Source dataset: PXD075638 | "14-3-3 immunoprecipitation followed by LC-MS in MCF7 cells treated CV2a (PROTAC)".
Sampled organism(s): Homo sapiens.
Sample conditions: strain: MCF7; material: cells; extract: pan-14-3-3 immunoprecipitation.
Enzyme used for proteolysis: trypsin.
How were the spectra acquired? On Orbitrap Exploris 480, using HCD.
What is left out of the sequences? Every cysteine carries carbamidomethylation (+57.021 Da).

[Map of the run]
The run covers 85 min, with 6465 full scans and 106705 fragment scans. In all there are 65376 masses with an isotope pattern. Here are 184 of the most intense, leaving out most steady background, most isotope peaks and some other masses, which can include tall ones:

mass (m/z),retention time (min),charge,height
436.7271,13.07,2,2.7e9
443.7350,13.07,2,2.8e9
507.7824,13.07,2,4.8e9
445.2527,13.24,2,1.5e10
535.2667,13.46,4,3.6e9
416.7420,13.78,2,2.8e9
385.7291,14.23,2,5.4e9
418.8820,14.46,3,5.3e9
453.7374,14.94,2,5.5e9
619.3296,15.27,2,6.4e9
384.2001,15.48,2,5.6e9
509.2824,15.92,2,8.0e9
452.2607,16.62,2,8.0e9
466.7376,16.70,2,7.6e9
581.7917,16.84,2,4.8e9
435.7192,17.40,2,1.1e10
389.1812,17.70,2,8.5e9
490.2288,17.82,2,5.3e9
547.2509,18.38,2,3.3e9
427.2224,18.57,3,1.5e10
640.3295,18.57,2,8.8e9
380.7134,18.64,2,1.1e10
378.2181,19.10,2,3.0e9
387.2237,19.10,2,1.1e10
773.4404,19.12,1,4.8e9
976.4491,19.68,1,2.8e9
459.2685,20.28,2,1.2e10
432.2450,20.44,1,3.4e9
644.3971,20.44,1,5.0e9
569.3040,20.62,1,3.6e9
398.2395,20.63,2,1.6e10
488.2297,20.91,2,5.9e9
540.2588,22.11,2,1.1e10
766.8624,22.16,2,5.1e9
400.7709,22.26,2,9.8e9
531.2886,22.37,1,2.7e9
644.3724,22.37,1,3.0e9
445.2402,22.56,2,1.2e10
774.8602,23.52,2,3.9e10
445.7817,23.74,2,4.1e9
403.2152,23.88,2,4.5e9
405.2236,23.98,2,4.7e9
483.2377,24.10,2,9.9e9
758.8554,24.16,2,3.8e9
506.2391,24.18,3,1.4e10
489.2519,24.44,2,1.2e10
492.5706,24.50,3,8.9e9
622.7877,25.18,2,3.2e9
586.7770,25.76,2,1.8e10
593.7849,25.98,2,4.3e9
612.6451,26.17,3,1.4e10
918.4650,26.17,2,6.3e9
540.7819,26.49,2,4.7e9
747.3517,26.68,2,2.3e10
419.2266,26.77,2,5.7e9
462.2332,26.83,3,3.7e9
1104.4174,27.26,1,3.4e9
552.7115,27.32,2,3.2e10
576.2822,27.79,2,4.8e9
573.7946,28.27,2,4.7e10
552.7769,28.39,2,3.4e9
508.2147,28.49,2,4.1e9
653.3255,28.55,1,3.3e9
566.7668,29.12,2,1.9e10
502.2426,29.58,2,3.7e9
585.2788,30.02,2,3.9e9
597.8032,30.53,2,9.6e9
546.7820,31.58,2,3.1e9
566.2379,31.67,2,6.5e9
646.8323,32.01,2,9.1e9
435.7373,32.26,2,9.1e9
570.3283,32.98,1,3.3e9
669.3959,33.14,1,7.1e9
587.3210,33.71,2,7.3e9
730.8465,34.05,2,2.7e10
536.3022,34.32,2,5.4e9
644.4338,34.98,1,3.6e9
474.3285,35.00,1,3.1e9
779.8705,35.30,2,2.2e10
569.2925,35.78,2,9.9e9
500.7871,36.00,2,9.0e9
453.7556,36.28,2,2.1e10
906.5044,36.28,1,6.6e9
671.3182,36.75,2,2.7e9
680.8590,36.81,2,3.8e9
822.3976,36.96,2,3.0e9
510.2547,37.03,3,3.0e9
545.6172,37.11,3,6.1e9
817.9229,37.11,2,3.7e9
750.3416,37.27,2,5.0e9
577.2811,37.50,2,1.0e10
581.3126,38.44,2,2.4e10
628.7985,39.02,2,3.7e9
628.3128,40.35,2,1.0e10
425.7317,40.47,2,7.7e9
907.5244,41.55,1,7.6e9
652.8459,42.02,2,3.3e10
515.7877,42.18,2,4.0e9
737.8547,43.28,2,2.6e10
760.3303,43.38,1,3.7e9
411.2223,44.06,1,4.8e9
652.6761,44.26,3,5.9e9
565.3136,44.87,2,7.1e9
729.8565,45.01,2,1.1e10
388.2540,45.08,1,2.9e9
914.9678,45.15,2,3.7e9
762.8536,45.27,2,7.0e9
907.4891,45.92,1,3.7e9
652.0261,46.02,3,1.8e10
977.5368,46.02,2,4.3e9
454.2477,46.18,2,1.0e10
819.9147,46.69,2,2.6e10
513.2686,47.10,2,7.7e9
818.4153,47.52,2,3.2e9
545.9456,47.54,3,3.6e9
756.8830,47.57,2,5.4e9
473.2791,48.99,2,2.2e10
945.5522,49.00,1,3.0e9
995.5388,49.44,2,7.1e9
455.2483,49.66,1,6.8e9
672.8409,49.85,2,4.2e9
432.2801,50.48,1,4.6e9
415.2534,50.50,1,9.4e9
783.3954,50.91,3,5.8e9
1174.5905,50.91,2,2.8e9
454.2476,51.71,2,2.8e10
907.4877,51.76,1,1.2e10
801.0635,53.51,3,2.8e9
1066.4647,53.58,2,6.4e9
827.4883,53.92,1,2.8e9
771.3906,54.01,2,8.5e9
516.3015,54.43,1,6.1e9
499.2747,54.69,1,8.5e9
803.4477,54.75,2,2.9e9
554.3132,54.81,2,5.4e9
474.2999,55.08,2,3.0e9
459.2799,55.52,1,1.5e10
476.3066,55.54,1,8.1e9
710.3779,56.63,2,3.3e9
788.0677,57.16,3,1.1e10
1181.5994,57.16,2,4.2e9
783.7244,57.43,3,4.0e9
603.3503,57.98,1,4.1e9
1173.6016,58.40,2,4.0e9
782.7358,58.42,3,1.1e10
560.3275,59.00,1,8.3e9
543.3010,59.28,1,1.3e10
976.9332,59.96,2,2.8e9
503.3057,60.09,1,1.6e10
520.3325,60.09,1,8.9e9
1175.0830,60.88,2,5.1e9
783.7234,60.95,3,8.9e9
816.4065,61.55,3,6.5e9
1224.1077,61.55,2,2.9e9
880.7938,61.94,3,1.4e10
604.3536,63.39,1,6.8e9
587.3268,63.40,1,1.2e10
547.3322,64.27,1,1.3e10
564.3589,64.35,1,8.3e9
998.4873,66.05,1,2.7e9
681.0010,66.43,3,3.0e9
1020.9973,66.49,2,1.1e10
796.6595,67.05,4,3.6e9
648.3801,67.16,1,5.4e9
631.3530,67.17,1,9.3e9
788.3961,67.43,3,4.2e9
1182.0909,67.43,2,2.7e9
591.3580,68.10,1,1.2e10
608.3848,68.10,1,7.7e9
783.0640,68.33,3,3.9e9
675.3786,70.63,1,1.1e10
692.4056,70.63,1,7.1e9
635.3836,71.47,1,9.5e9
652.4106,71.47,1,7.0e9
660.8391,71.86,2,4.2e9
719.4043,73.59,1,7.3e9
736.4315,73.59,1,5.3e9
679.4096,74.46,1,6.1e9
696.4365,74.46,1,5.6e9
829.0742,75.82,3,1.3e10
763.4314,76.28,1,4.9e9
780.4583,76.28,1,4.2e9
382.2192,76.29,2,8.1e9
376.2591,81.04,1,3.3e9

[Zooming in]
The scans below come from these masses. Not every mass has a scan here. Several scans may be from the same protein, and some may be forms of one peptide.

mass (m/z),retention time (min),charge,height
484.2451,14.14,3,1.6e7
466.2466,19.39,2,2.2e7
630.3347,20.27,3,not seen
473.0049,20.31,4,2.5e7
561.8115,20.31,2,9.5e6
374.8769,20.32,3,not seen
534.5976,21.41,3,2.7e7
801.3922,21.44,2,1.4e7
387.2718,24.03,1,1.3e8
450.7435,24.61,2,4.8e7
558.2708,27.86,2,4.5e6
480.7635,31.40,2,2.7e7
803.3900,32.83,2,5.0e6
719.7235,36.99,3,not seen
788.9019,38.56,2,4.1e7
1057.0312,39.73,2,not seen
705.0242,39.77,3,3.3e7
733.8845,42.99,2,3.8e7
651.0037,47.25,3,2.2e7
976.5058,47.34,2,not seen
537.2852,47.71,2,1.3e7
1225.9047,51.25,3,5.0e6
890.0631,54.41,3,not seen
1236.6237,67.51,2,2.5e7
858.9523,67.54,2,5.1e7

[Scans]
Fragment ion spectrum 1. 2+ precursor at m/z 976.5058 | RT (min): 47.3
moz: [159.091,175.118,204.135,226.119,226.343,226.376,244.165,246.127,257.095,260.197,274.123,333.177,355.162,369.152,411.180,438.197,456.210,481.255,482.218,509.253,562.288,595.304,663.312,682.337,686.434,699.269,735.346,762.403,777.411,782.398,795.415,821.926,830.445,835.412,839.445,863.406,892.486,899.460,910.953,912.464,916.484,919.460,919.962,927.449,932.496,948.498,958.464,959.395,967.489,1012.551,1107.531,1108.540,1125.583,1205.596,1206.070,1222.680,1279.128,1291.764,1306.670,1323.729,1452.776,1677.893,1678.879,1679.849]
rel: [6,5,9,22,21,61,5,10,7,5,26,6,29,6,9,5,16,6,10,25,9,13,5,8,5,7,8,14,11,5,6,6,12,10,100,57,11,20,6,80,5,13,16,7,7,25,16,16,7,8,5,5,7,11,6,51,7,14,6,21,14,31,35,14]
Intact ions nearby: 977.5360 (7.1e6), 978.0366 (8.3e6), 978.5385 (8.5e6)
Marked peaks:
mz,ion
204.135,y2 +GK
333.177,y3 +E
562.288,y5 +TQ
762.403,y7 +SL
899.460,y8 +H
1012.551,y9 +L
1222.680,y11 +PL
1323.729,y12 +T
1452.776,y13 +E
1677.893,y15 +PQ
839.445,y15^2
919.460,y16^2 +C
274.123,b2 +IC
595.304,b10^2
782.398,y14-NH3^2
830.445,y15-H2O^2
910.953,y16-NH3^2
246.127,a2
967.489,prec-NH3^2
355.162,PQE internal
456.210,PQET internal
919.962,y16^2 13C
Peptide: ICPQETPLLHSLTQEGK selected as M+1 (0.99)

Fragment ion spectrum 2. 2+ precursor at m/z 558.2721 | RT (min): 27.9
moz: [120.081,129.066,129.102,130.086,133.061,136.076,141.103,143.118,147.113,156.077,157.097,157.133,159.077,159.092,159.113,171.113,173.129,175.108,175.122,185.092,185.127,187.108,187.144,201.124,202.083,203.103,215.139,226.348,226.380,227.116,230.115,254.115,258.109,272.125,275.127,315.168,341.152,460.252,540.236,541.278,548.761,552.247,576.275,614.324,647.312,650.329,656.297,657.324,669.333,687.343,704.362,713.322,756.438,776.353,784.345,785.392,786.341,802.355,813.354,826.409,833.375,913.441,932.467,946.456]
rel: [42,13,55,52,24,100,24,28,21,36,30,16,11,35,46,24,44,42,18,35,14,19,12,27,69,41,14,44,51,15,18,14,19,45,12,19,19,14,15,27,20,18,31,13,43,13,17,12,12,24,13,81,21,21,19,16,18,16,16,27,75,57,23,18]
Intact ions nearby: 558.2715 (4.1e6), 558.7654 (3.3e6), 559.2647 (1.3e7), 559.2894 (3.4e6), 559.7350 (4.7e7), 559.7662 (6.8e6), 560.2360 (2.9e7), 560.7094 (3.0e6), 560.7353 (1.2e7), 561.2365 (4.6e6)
Marked peaks:
mz,ion
156.077,y1 +H
227.116,y2 +A
341.152,y3 +N
541.278,y5 +SL
656.297,y6 +D
713.322,y7 +G
826.409,y8 +L
913.441,y9 +S
203.103,b2 +TT
185.092,b2-H2O
272.125,b3-H2O
175.108,a2
315.168,SLN internal
Peptide: TTSLGDSLNAH (0.99)

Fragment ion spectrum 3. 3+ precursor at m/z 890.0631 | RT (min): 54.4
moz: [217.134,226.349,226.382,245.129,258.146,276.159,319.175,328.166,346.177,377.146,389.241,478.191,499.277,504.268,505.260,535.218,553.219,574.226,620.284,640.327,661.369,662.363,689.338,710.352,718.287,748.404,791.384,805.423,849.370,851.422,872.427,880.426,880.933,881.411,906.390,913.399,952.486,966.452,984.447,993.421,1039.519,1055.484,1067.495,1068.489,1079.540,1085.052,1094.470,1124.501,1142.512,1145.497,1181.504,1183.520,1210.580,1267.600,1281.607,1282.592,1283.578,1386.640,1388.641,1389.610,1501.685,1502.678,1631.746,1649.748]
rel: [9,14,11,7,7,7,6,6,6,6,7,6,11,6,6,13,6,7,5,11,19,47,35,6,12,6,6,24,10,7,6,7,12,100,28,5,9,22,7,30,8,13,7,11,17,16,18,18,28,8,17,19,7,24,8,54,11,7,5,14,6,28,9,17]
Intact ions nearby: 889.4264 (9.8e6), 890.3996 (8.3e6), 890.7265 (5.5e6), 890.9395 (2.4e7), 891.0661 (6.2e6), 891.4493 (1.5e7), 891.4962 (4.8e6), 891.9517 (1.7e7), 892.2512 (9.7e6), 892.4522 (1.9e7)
Marked peaks:
mz,ion
319.175,y3 +SGR
505.260,y4 +W
689.338,y6 +PS
849.370,y7 +C
906.390,y8 +G
993.421,y9 +S
1094.470,y10 +T
1181.504,y11 +S
574.226,b5
913.399,b8 +PEL
984.447,b9 +A
1055.484,b10 +A
1142.512,b11 +S
620.284,b12^2 +P
1386.640,b13 +F
1124.501,b11-H2O
328.166,PFT-H2O internal
346.177,PFT internal
Peptide: FSDSHPELAASPFTSTSGCPSWSGR (0.99)
Likely co-fragmented peptide: KFGYVDFESAEDLEK [z=2] - y3 389.241, y4 504.268, b6 710.352, y7 791.384, y9 1067.495, b13 1501.685

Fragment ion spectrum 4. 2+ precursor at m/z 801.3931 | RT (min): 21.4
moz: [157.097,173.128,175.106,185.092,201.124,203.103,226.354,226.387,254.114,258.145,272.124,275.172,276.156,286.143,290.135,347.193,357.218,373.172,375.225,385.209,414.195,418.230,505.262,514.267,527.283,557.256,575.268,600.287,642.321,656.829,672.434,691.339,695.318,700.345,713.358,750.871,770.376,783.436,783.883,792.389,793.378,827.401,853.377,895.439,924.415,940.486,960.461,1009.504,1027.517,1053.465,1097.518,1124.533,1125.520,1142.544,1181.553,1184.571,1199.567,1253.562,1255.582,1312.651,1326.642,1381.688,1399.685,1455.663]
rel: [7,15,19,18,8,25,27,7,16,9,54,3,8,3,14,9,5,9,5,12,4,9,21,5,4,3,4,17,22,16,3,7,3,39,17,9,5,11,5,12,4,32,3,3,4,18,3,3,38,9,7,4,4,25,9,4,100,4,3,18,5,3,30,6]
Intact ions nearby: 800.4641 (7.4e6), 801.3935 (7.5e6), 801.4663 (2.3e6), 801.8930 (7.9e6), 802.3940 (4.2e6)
Compared with scan 2, the neutral mass is about 486.24 Da heavier. The peaks in common include that scan's b2. Moved by the same mass: scan 2's y1 to 642.321 (y6 here), y2 to 713.358 (y7 here), y3 to 827.401 (y8 here), y5 to 1027.517 (y10 here), y6 to 1142.544 (y11 here).
Marked peaks:
mz,ion
276.156,y2 +EK
347.193,y3 +A
418.230,y4 +A
505.262,y5 +S
642.321,y6 +H
713.358,y7 +A
827.401,y8 +N
940.486,y9 +L
1027.517,y10 +S
514.267,y10^2
1142.544,y11 +D
1199.567,y12 +G
600.287,y12^2
1312.651,y13 +L
656.829,y13^2
1399.685,y14 +S
700.345,y14^2
750.871,y15^2 +T
203.103,b2 +TT
290.135,b3 +S
575.268,b6 +LGD
960.461,b10
1097.518,b11 +H
1255.582,b13 +SA
1455.663,b15 +AE
258.145,y2-H2O
1009.504,y10-H2O
1124.533,y11-H2O
1125.520,y11-NH3
1181.553,y12-H2O
691.339,y14-H2O^2
185.092,b2-H2O
272.124,b3-H2O
385.209,b4-H2O
557.256,b6-H2O
175.106,a2
792.389,prec-H2O^2
173.128,SL-CO internal
201.124,SL internal
373.172,SLGD internal
Peptide: TTSLGDSLNAHSAAEK (0.99)

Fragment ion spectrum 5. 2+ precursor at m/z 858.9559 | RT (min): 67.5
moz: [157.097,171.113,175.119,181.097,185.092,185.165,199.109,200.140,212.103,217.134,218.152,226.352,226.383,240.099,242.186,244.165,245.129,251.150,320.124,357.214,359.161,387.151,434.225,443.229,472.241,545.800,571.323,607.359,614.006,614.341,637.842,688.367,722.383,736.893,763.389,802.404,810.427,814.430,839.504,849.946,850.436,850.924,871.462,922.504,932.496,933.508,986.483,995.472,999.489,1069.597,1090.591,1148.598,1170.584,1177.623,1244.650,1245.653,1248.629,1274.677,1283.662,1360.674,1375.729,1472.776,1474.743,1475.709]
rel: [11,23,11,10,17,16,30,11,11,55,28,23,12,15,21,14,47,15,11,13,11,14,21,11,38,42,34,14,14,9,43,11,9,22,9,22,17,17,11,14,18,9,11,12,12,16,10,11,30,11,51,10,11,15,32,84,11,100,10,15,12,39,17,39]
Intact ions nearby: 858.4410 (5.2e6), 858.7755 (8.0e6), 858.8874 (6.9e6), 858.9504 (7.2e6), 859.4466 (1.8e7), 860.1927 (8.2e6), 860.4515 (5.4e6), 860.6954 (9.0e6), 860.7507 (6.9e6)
Marked peaks:
mz,ion
175.119,y1 +R
607.359,y5
722.383,y6 +D
922.504,y8 +SL
1090.591,y10 +PA
545.800,y10^2
1177.623,y11 +S
1274.677,y12 +P
637.842,y12^2
1375.729,y13 +T
688.367,y13^2
1472.776,y14 +P
736.893,y14^2
810.427,y15^2 +F
245.129,b2 +PF
443.229,b4 +PT
217.134,a2
849.946,prec-H2O^2
850.436,prec-NH3^2
Peptide: PFPTPSPASLDVYVAR (0.99)

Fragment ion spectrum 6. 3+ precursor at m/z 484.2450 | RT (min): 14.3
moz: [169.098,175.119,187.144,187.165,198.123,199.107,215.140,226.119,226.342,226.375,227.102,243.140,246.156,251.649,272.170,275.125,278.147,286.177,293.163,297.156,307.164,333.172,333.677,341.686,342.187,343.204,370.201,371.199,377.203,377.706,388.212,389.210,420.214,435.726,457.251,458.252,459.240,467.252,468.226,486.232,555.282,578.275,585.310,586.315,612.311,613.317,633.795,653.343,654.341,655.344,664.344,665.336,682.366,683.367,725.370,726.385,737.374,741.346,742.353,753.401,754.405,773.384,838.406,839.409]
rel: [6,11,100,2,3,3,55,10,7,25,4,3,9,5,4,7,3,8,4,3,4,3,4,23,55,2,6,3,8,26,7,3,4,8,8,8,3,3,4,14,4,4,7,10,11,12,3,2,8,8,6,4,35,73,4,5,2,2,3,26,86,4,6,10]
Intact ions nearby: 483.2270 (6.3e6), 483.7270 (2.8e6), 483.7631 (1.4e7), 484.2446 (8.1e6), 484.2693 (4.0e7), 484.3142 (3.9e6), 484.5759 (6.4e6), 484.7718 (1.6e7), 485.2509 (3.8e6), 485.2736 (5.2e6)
Marked peaks:
mz,ion
175.119,y1 +R
246.156,y2 +A
555.282,y5 +PPD
278.147,y5^2
612.311,y6 +G
741.346,y7 +E
838.406,y8 +P
275.125,b2 +HH
388.212,b3 +L
613.317,b5 +PQ
307.164,b5^2
839.409,b7 +PE
420.214,b7^2
370.201,b3-H2O
467.252,b4-H2O
Peptide: HHLPQPEGPPDAR (0.90)

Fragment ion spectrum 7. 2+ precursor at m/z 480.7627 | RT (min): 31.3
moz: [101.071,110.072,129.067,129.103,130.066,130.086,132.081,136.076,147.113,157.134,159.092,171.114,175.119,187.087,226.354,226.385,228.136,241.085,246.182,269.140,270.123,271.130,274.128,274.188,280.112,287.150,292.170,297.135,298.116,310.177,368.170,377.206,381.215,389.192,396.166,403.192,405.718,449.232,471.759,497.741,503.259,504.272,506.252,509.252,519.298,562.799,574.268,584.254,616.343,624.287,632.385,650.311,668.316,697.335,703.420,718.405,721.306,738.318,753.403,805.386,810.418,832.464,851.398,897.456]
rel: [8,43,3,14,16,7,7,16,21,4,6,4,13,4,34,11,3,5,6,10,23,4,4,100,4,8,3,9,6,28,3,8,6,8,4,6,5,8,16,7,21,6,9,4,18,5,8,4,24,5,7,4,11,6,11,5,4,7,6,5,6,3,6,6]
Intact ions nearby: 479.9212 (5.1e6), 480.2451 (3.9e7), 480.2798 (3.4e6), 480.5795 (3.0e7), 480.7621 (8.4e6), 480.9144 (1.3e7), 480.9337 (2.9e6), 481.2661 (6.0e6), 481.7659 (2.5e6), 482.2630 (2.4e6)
Marked peaks:
mz,ion
147.113,y1 +K
246.182,y2 +V
519.298,y4 +CL
632.385,y5 +I
703.420,y6 +A
832.464,y7 +E
129.103,y1-H2O
130.086,y1-NH3
241.085,b2-NH3
584.254,b5-H2O
697.335,b6-H2O
101.071,a1
471.759,prec-H2O^2
Peptide: QEAICLVK (0.99)

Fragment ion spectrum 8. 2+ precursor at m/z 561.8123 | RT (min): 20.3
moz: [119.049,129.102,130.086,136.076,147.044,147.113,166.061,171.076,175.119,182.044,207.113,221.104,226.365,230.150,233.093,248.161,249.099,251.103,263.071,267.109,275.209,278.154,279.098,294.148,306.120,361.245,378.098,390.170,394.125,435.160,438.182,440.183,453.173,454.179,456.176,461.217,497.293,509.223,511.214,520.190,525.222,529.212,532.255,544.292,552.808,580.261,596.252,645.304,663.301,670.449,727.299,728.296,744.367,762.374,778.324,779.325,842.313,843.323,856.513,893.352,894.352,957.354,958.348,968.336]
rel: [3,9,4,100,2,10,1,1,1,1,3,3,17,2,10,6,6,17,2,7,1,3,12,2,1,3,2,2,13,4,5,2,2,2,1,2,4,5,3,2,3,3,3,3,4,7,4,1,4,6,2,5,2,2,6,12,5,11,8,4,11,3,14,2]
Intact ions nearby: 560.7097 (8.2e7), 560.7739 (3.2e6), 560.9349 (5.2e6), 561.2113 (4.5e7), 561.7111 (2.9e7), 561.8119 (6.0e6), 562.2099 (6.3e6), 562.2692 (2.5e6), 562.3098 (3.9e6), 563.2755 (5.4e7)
Marked peaks:
mz,ion
147.113,y1 +K
248.161,y2 +T
361.245,y3 +I
670.449,y6 +PLV
856.513,y8 +GE
497.293,y9^2 +H
267.109,b2 +EH
453.173,b4 +GE
762.374,b7 +PLV
129.102,y1-H2O
130.086,y1-NH3
230.150,y2-H2O
249.099,b2-H2O
306.120,b3-H2O
435.160,b4-H2O
645.304,b6-H2O
744.367,b7-H2O
552.808,prec-H2O^2
Peptide: EHGEPLVITK (0.99)
Likely co-fragmented peptide: YDDM(+15.99)AACMK [z=2] - y2 278.154, b2 279.098, b3 394.125, y3 438.182, y4 509.223, y5 580.261, y6 727.299, y8 957.354

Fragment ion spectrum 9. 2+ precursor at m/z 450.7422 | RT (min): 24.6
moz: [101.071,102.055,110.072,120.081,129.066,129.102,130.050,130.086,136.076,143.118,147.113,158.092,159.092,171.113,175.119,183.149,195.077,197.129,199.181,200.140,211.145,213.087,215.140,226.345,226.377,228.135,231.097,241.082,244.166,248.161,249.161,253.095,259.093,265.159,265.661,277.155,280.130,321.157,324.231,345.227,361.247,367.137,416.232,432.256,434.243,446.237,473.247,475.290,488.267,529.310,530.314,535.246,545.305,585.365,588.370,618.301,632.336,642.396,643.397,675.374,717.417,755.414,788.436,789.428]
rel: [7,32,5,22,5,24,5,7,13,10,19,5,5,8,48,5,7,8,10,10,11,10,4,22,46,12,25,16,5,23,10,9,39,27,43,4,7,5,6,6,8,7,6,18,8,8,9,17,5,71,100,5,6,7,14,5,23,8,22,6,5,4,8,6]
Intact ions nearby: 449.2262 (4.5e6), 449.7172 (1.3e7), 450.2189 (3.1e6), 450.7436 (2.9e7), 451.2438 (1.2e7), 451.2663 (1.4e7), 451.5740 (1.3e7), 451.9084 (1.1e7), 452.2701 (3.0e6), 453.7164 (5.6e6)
Marked peaks:
mz,ion
175.119,y1 +R
345.227,y3 +AV
432.256,y4 +S
529.310,y5 +P
265.159,y5^2
642.396,y6 +L
259.093,b2 +EE
158.092,y1-NH3
241.082,b2-H2O
102.055,a1
231.097,a2
Peptide: EELPSAVR (0.99)

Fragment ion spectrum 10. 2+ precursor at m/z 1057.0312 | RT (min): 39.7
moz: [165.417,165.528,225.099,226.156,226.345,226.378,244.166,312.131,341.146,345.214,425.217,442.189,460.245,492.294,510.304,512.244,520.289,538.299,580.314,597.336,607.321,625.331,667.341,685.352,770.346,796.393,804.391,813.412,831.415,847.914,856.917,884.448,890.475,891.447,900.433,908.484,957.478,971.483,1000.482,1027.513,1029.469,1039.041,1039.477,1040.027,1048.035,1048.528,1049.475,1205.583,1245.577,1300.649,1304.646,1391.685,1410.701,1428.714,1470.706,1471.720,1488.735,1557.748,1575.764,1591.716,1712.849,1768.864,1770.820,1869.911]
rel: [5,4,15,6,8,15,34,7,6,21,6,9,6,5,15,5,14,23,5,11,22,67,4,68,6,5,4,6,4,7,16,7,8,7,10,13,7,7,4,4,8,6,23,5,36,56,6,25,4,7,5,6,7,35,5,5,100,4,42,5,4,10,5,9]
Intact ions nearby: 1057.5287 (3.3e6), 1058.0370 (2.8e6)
Marked peaks:
mz,ion
244.166,y2 +PK
345.214,y3 +T
460.245,y4 +D
685.352,y6 +PQ
813.412,y7 +Q
884.448,y8 +A
971.483,y9 +S
1205.583,y11 +FS
1304.646,y12 +V
1391.685,y13 +S
1488.735,y14 +P
1575.764,y15 +S
856.917,y16^2 +H
900.433,y17^2 +S
1000.482,y19^2 +SL
538.299,b5
625.331,b6 +S
908.484,b9 +PSV
1300.649,b13
1428.714,b14 +Q
1768.864,b17 +PQD
1869.911,b18 +T
226.156,y2-H2O
667.341,y6-H2O
1471.720,y14-NH3
1557.748,y15-H2O
847.914,y16-H2O^2
520.289,b5-H2O
607.321,b6-H2O
890.475,b9-H2O
1410.701,b14-H2O
510.304,a5
597.336,a6
1048.035,prec-H2O^2
1048.528,prec-NH3^2
225.099,SH internal
312.131,SHS internal
341.146,PQD internal
425.217,SLSH internal
Peptide: LSLSHSPSVFSSAQPQDTPK (0.99)

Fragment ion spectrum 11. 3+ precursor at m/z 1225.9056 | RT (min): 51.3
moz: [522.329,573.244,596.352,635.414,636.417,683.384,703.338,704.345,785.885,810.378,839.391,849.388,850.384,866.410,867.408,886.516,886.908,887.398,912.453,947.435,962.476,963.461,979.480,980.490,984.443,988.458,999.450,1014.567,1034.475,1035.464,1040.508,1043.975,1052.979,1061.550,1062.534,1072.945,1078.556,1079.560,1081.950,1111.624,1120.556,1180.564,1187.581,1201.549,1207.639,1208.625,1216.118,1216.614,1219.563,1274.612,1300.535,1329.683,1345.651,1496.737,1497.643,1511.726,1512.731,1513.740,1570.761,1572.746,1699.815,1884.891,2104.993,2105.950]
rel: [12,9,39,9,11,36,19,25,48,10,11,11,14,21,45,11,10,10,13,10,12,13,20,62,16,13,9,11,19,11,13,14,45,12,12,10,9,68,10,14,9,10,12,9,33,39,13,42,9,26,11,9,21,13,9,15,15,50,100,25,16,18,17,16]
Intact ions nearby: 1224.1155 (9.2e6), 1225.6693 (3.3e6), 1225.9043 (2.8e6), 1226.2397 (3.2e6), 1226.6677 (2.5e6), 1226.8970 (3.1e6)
Marked peaks:
mz,ion
596.352,y5
683.384,y6 +S
912.453,y8 +ND
1040.508,y9 +Q
1187.581,y10 +F
1274.612,y11 +S
1345.651,y12 +A
1570.761,y15 +PGA
785.885,y15^2
1699.815,y16 +E
1884.891,y18 +GQ
810.378,b7
947.435,b8 +H
1034.475,b9 +S
988.458,b18^2
1052.979,b19^2 +E
886.908,b16-H2O^2
1043.975,b19-H2O^2
1219.563,prec-H2O^3
Peptide: HPPLYSDHSPLCADSLGQEPGAASFQNDSPPQVR selected as M+1 (0.90)

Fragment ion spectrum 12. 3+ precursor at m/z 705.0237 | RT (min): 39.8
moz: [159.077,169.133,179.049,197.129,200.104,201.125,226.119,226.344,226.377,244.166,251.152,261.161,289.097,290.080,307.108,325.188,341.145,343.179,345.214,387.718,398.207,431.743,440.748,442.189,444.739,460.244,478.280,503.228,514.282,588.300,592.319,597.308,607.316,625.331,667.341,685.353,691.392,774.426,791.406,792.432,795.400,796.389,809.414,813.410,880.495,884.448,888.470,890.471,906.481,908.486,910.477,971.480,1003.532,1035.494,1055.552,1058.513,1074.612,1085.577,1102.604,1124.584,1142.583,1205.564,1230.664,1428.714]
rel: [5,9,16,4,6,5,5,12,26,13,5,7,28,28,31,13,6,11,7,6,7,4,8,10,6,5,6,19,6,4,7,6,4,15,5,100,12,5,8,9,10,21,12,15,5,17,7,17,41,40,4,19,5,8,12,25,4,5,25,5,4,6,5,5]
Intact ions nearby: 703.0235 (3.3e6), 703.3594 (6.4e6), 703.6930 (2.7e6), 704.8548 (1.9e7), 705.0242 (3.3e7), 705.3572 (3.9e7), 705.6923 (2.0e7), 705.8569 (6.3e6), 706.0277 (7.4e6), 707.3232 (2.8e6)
Same neutral mass as scan 10, in a different charge state and at about the same time. Recurring here: that scan's b14, y2, y3, y4, y6, y7, y8 and y9.
Marked peaks:
mz,ion
244.166,y2 +PK
345.214,y3 +T
460.244,y4 +D
588.300,y5 +Q
685.353,y6 +P
343.179,y6^2
813.410,y7 +Q
884.448,y8 +A
971.480,y9 +S
1058.513,y10 +S
201.125,b2 +LS
625.331,b6
809.414,b8 +PS
908.486,b9 +V
1055.552,b10 +F
1142.583,b11 +S
1428.714,b14 +SAQ
667.341,y6-H2O
795.400,y7-H2O
796.389,y7-NH3
398.207,y7-H2O^2
607.316,b6-H2O
791.406,b8-H2O
890.471,b9-H2O
1124.584,b11-H2O
880.495,a9
159.077,SA internal
200.104,AQ internal
226.119,QP internal
341.145,PQD internal
Peptide: LSLSHSPSVFSSAQPQDTPK (0.99)

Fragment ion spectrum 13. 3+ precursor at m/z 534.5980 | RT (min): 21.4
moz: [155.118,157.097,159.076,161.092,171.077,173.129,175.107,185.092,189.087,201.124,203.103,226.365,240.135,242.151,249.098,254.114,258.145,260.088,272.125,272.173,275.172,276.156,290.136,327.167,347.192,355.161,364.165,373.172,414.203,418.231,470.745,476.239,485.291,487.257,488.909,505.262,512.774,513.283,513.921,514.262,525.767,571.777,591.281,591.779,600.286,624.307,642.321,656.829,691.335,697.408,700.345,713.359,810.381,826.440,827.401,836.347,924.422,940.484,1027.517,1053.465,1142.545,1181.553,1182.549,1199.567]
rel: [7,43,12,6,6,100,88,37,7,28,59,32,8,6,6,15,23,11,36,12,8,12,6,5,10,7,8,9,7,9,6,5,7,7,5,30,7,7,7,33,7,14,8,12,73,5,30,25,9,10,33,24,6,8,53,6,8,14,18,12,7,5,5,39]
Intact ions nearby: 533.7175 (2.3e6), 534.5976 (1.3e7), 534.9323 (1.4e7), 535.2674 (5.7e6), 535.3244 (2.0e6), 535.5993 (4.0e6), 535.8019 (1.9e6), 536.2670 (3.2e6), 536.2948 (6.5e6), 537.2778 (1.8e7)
Same neutral mass as scan 4, in a different charge state and at about the same time. Shared peaks include that scan's y9, y10, y10^2, y11, y12, y12^2, y13^2 and y14^2.
Marked peaks:
mz,ion
276.156,y2 +EK
347.192,y3 +A
418.231,y4 +A
505.262,y5 +S
642.321,y6 +H
713.359,y7 +A
827.401,y8 +N
414.203,y8^2
940.484,y9 +L
470.745,y9^2
1027.517,y10 +S
514.262,y10^2
1142.545,y11 +D
571.777,y11^2
1199.567,y12 +G
600.286,y12^2
656.829,y13^2 +L
700.345,y14^2 +S
203.103,b2 +TT
290.136,b3 +S
258.145,y2-H2O
624.307,y6-H2O
810.381,y8-NH3
1181.553,y12-H2O
1182.549,y12-NH3
591.281,y12-H2O^2
591.779,y12-NH3^2
691.335,y14-H2O^2
185.092,b2-H2O
272.125,b3-H2O
175.107,a2
159.076,SA internal
161.092,TS-CO internal
171.077,TS-H2O internal
173.129,SL-CO internal
189.087,TS internal
201.124,SL internal
260.088,GDS internal
373.172,SLGD internal
Peptide: TTSLGDSLNAHSAAEK (0.99)

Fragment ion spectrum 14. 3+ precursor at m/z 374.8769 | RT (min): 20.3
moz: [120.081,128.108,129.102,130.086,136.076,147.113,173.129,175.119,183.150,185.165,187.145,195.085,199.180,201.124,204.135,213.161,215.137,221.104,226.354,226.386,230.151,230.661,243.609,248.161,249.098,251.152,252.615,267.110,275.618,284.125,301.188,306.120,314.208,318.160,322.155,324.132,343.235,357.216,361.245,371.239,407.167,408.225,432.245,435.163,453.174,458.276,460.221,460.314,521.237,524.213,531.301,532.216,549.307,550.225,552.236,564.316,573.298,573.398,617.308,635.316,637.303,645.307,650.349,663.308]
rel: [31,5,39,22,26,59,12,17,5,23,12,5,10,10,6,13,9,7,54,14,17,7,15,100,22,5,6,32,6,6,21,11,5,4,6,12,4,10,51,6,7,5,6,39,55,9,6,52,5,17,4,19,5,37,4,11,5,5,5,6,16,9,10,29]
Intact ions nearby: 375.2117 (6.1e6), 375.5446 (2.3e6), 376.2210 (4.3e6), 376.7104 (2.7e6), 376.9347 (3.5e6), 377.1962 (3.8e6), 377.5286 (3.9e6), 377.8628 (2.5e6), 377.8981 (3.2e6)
The same neutral mass as scan 8, in a different charge state and at about the same time. Recurring here: scan 8's b2, b4, y1, y2 and y3.
Marked peaks:
mz,ion
147.113,y1 +K
248.161,y2 +T
361.245,y3 +I
460.314,y4 +V
230.661,y4^2
573.398,y5 +L
267.110,b2 +EH
324.132,b3 +G
453.174,b4 +E
550.225,b5 +P
275.618,b5^2
663.308,b6 +L
129.102,y1-H2O
130.086,y1-NH3
230.151,y2-H2O
343.235,y3-H2O
249.098,b2-H2O
306.120,b3-H2O
435.163,b4-H2O
532.216,b5-H2O
645.307,b6-H2O
635.316,a6
185.165,LV-CO internal
187.145,IT-CO internal
213.161,LV internal
215.137,IT internal
284.125,GEP internal
314.208,VIT internal
Peptide: EHGEPLVITK (0.99)

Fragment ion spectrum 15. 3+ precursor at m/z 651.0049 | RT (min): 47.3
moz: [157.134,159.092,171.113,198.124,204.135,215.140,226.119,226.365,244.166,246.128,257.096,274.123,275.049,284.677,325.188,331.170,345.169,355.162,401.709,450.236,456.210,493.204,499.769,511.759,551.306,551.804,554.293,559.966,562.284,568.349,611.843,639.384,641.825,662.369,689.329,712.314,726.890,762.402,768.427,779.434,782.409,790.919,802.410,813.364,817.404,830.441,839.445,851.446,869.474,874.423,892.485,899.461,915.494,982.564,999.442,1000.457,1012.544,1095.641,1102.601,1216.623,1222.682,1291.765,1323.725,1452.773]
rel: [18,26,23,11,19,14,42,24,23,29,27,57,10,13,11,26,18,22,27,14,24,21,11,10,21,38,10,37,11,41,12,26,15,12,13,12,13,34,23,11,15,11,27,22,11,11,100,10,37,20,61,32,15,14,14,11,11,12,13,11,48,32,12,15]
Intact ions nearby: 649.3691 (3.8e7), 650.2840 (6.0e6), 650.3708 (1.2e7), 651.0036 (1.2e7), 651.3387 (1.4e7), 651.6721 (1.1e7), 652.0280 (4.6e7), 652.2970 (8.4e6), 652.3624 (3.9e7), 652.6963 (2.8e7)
Marked peaks:
mz,ion
204.135,y2 +GK
562.284,y5 +TQE
762.402,y7 +SL
899.461,y8 +H
450.236,y8^2
1012.544,y9 +L
1222.682,y11 +PL
611.843,y11^2
1323.725,y12 +T
662.369,y12^2
1452.773,y13 +E
726.890,y13^2
790.919,y14^2 +Q
839.445,y15^2 +P
559.966,y15^3
274.123,b2 +IC
782.409,y14-NH3^2
830.441,y15-H2O^2
246.128,a2
355.162,PQE internal
456.210,PQET internal
Peptide: ICPQETPLLHSLTQEGK (0.99)

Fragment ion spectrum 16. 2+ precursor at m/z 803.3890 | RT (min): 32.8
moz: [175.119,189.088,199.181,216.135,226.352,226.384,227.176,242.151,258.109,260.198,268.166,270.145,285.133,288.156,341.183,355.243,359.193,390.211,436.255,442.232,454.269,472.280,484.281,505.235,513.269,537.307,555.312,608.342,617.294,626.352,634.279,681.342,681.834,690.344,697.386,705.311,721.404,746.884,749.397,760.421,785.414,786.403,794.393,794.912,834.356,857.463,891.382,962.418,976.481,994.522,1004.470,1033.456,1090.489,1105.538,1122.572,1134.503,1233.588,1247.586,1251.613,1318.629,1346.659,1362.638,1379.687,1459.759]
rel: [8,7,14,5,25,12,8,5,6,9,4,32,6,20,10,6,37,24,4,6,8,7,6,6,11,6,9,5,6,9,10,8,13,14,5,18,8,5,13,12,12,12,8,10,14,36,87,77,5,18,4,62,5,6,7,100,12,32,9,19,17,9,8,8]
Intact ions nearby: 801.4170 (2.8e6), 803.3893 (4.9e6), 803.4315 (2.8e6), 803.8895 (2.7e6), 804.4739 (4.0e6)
Marked peaks:
mz,ion
175.119,y1 +R
390.211,y4 +GTG
505.235,y5 +D
634.279,y6 +E
705.311,y7 +A
834.356,y8 +E
891.382,y9 +G
962.418,y10 +A
1033.456,y11 +A
1134.503,y12 +T
1247.586,y13 +L
1318.629,y14 +A
189.088,b2 +ST
288.156,b3 +V
359.193,b4 +A
472.280,b5 +L
270.145,b3-H2O
341.183,b4-H2O
454.269,b5-H2O
555.312,b6-H2O
626.352,b7-H2O
697.386,b8-H2O
794.393,prec-H2O^2
258.109,AGE internal
Peptide: STVALTAAGEAEDGTGR (0.99)
Likely co-fragmented peptide: LIQEQHPEEELIK [z=2] - b2 227.176, y2 260.198, b4 484.281, b6 749.397, y7 857.463, y8 994.522, b11 1346.659, y11 1379.687

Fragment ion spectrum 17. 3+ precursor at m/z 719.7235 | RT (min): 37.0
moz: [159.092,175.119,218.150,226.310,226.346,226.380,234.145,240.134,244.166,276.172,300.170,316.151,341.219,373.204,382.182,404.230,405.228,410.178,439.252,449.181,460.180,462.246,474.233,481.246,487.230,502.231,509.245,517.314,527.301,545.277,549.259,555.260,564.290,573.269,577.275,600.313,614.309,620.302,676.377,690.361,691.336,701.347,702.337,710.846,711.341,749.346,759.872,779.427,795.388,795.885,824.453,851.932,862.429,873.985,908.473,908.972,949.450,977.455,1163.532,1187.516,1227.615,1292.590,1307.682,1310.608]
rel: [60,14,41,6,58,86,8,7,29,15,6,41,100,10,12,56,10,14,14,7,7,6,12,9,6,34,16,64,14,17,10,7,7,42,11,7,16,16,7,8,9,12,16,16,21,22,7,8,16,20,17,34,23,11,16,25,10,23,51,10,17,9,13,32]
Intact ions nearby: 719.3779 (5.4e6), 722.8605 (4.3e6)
Marked peaks:
mz,ion
244.166,y2 +PK
341.219,y3 +P
824.453,y16^2
873.985,y17^2 +V
410.178,b4
509.245,b5 +V
759.872,b15^2
795.388,b16^2 +A
851.932,b17^2 +L
908.473,b18^2 +L
382.182,a4
795.885,b16^2 13C
908.972,b18^2 13C
Peptide: GSQHVSGDASRPLPEALLPPK selected as M+1 (0.85)

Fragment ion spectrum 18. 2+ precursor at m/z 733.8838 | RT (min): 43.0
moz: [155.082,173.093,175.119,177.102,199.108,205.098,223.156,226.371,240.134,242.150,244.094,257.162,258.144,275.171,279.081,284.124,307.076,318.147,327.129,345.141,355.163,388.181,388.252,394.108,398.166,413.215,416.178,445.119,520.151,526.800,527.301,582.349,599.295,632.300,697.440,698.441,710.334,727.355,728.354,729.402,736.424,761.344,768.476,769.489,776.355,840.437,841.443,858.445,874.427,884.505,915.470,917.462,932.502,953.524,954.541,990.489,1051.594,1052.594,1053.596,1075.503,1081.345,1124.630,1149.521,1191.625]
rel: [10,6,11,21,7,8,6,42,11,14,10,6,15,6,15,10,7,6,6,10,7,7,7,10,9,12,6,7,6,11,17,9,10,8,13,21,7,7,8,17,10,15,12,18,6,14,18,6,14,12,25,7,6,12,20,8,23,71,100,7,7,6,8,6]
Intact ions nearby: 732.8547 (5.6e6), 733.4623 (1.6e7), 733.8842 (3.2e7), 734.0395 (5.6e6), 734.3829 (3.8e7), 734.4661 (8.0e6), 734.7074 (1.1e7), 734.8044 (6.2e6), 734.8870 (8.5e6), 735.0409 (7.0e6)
Marked peaks:
mz,ion
175.119,y1 +R
697.440,y7
768.476,y8 +A
954.541,y10 +AD
1051.594,y11 +P
173.093,b2 +AT
345.141,b4 +DG
416.178,b5 +A
155.082,b2-H2O
327.129,b4-H2O
398.166,b5-H2O
388.181,a5
Peptide: ATDGAPADAPVGVLGR (0.90)

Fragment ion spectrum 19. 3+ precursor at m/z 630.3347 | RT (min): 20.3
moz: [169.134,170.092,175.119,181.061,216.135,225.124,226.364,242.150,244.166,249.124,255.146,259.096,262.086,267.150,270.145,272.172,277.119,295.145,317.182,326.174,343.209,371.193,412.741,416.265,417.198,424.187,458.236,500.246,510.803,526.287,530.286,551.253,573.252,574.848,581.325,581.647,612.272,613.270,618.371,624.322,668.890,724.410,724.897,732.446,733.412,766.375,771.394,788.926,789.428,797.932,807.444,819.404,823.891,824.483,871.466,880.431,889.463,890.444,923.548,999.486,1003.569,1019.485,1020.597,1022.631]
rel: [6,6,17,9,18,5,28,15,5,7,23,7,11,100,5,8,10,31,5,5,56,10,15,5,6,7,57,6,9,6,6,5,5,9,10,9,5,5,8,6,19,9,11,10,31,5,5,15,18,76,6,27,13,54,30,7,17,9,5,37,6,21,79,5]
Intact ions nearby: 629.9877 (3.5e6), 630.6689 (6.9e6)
Marked peaks:
mz,ion
824.483,y7
412.741,y7^2
923.548,y8 +V
1020.597,y9 +P
510.803,y9^2
574.848,y10^2 +K
618.371,y11^2 +S
668.890,y12^2 +T
733.412,y13^2 +E
797.932,y14^2 +E
871.466,y15^2 +F
295.145,b2 +FF
424.187,b3 +E
807.444,y7-NH3
1003.569,y9-NH3
724.410,y13-H2O^2
724.897,y13-NH3^2
788.926,y14-H2O^2
267.150,a2
216.135,SK internal
249.124,FE-CO internal
277.119,FE internal
317.182,TSK internal
789.428,y14-H2O^2 13C
Peptide: FFEETSKPVPQRPAQK (0.99)

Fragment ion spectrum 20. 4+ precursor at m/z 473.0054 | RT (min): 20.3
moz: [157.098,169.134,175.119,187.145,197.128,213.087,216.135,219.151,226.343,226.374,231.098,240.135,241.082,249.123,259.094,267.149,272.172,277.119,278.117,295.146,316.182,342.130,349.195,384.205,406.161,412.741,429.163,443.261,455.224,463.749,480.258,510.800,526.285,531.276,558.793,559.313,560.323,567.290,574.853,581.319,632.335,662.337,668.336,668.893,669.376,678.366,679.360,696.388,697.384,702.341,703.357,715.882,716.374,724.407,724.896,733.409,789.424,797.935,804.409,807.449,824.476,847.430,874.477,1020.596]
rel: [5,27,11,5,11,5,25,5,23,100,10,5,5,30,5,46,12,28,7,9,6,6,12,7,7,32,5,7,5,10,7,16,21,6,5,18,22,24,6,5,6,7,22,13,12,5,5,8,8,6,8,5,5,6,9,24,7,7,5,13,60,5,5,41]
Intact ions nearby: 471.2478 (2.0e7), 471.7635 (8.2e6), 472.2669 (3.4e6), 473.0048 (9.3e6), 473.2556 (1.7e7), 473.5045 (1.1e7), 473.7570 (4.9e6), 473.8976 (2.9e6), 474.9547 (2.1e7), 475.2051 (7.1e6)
Same neutral mass as scan 19, in a different charge state and at about the same time. The peaks in common include scan 19's y7, y7^2, y9, y9^2, y10^2, y12^2, y13^2 and y14^2.
Marked peaks:
mz,ion
443.261,y4
824.476,y7 +PQR
412.741,y7^2
1020.596,y9 +PV
510.800,y9^2
574.853,y10^2 +K
668.893,y12^2 +TS
733.409,y13^2 +E
797.935,y14^2 +E
581.319,y15^3 +F
295.146,b2 +FF
807.449,y7-NH3
724.407,y13-H2O^2
724.896,y13-NH3^2
789.424,y14-NH3^2
267.149,a2
406.161,FEE internal
678.366,PQRPAQ internal
Peptide: FFEETSKPVPQRPAQK (0.99)

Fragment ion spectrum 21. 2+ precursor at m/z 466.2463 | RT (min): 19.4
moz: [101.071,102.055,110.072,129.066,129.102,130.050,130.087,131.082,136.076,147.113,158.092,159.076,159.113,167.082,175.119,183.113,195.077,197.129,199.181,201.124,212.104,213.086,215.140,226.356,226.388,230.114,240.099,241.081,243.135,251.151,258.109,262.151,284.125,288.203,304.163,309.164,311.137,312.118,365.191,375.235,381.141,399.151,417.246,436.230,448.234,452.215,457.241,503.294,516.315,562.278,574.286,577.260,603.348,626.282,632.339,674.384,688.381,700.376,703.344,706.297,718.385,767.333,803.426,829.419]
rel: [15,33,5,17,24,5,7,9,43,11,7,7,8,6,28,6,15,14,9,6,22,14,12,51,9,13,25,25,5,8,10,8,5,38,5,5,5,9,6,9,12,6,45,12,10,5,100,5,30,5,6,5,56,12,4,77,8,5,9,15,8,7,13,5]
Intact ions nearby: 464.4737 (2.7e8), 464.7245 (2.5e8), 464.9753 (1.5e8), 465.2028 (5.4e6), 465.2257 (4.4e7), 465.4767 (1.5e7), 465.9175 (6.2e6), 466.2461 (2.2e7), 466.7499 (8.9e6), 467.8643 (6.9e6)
Marked peaks:
mz,ion
175.119,y1 +R
288.203,y2 +L
417.246,y3 +E
516.315,y4 +V
603.348,y5 +S
674.384,y6 +A
803.426,y7 +E
258.109,b2 +QE
158.092,y1-NH3
240.099,b2-H2O
241.081,b2-NH3
311.137,b3-H2O
312.118,b3-NH3
399.151,b4-NH3
626.282,b6-H2O
101.071,a1
230.114,a2
457.241,prec-H2O^2
131.082,AS-CO internal
159.076,AS internal
215.140,EL-CO internal
243.135,EL internal
102.055,immonium E
Peptide: QEASVELR (0.99)

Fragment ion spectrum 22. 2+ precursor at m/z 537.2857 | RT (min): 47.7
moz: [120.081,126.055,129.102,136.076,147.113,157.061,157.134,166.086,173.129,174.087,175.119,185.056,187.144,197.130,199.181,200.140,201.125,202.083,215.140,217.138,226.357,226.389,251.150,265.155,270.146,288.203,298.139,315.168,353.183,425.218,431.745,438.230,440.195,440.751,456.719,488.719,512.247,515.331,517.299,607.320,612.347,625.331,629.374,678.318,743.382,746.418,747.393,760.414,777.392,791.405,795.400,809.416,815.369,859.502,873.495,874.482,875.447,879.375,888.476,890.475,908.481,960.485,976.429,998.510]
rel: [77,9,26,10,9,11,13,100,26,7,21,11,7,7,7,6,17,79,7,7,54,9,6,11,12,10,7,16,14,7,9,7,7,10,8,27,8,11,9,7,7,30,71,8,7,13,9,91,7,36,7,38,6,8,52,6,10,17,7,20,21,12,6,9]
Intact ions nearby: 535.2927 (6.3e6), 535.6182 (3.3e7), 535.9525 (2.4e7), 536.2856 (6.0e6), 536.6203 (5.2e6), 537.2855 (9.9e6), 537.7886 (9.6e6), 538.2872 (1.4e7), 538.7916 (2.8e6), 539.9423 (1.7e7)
Relative to scan 10, the neutral mass is about 1039.49 Da lighter. The peaks in common include scan 10's b6 and b9. Shifted by that mass: scan 10's y11 to 166.086 (y1 here), y12 to 265.155 (y2 here).
Marked peaks:
mz,ion
166.086,y1 +F
265.155,y2 +V
960.485,y9
201.125,b2 +LS
625.331,b6
809.416,b8 +PS
908.481,b9 +V
607.320,b6-H2O
791.405,b8-H2O
890.475,b9-H2O
173.129,a2
425.218,SLSH internal
120.081,immonium F
Peptide: LSLSHSPSVF (0.99)

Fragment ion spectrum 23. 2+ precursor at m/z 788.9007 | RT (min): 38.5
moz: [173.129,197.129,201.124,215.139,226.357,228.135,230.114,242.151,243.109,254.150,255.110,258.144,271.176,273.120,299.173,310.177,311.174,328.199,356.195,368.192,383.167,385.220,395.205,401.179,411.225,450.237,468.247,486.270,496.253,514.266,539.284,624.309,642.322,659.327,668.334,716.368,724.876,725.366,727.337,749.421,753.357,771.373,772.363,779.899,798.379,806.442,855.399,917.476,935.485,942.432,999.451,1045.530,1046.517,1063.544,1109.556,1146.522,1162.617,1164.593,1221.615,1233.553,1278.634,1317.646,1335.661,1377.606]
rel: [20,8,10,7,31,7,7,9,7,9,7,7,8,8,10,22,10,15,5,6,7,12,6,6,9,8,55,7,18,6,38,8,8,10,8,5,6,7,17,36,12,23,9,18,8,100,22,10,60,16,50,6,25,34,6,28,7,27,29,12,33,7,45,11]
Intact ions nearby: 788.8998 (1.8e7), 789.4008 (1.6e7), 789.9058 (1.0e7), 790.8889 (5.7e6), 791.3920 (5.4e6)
Marked peaks:
mz,ion
310.177,y2 +YK
411.225,y3 +T
468.247,y4 +G
539.284,y5 +A
749.421,y7 +PL
806.442,y8 +G
935.485,y9 +E
1063.544,y10 +Q
1164.593,y11 +T
1221.615,y12 +G
1278.634,y13 +G
1335.661,y14 +G
668.334,y14^2
724.876,y15^2 +L
242.151,b3 +AGL
299.173,b4 +G
356.195,b5 +G
514.266,b7 +GT
642.322,b8 +Q
1109.556,b13
450.237,y4-H2O
917.476,y9-H2O
1045.530,y10-H2O
1046.517,y10-NH3
1317.646,y14-H2O
659.327,y14-H2O^2
716.368,y15-NH3^2
395.205,b6-H2O
496.253,b7-H2O
624.309,b8-H2O
753.357,b9-H2O
271.176,a4
328.199,a5
486.270,a7
779.899,prec-H2O^2
228.135,GLG internal
230.114,TQ internal
273.120,GGGT internal
Peptide: AGLGGGTQEGPLAGTYK (0.99)

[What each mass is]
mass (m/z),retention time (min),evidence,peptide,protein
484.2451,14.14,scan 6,HHLPQPEGPPDAR,SHROOM2
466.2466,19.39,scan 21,QEASVELR,SHROOM2
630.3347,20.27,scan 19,FFEETSKPVPQRPAQK,SHROOM2
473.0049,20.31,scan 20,FFEETSKPVPQRPAQK,SHROOM2
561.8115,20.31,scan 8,EHGEPLVITK,SHROOM2
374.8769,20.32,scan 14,EHGEPLVITK,SHROOM2
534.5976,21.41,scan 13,TTSLGDSLNAHSAAEK,SHROOM2
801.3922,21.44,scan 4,TTSLGDSLNAHSAAEK,SHROOM2
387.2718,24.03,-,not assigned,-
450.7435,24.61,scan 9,EELPSAVR,SHROOM2
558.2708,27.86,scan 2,TTSLGDSLNAH,SHROOM2
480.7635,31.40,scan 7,QEAICLVK,SHROOM2
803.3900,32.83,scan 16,STVALTAAGEAEDGTGR,SHROOM2
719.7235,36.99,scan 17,GSQHVSGDASRPLPEALLPPK selected as M+1,SHROOM2
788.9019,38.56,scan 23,AGLGGGTQEGPLAGTYK,SHROOM2
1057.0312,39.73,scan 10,LSLSHSPSVFSSAQPQDTPK,SHROOM2
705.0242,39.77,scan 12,LSLSHSPSVFSSAQPQDTPK,SHROOM2
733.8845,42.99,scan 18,ATDGAPADAPVGVLGR,SHROOM2
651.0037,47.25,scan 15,ICPQETPLLHSLTQEGK,SHROOM2
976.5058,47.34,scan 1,ICPQETPLLHSLTQEGK selected as M+1,SHROOM2
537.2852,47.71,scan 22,LSLSHSPSVF,SHROOM2
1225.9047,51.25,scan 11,HPPLYSDHSPLCADSLGQEPGAASFQNDSPPQVR selected as M+1,SHROOM2
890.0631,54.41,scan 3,FSDSHPELAASPFTSTSGCPSWSGR,SHROOM2
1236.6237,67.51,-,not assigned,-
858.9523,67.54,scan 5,PFPTPSPASLDVYVAR,SHROOM2

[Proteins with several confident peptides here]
- Scans 1, 2, 3, 4, 5, 6, 7, 8, 9, 10, 11, 12, 13, 14, 15, 16, 17, 18, 19, 20, 21, 22 and 23: 18 peptides of Protein Shroom2 (SHROOM2, Q13796). These scans cover residues 46-55, 87-94, 122-146, 428-461, 518-530, 579-595, 646-662, 665-681, 800-815, 845-860, 930-937, 948-955, 1077-1128 and 1135-1155 of its 1616 residues.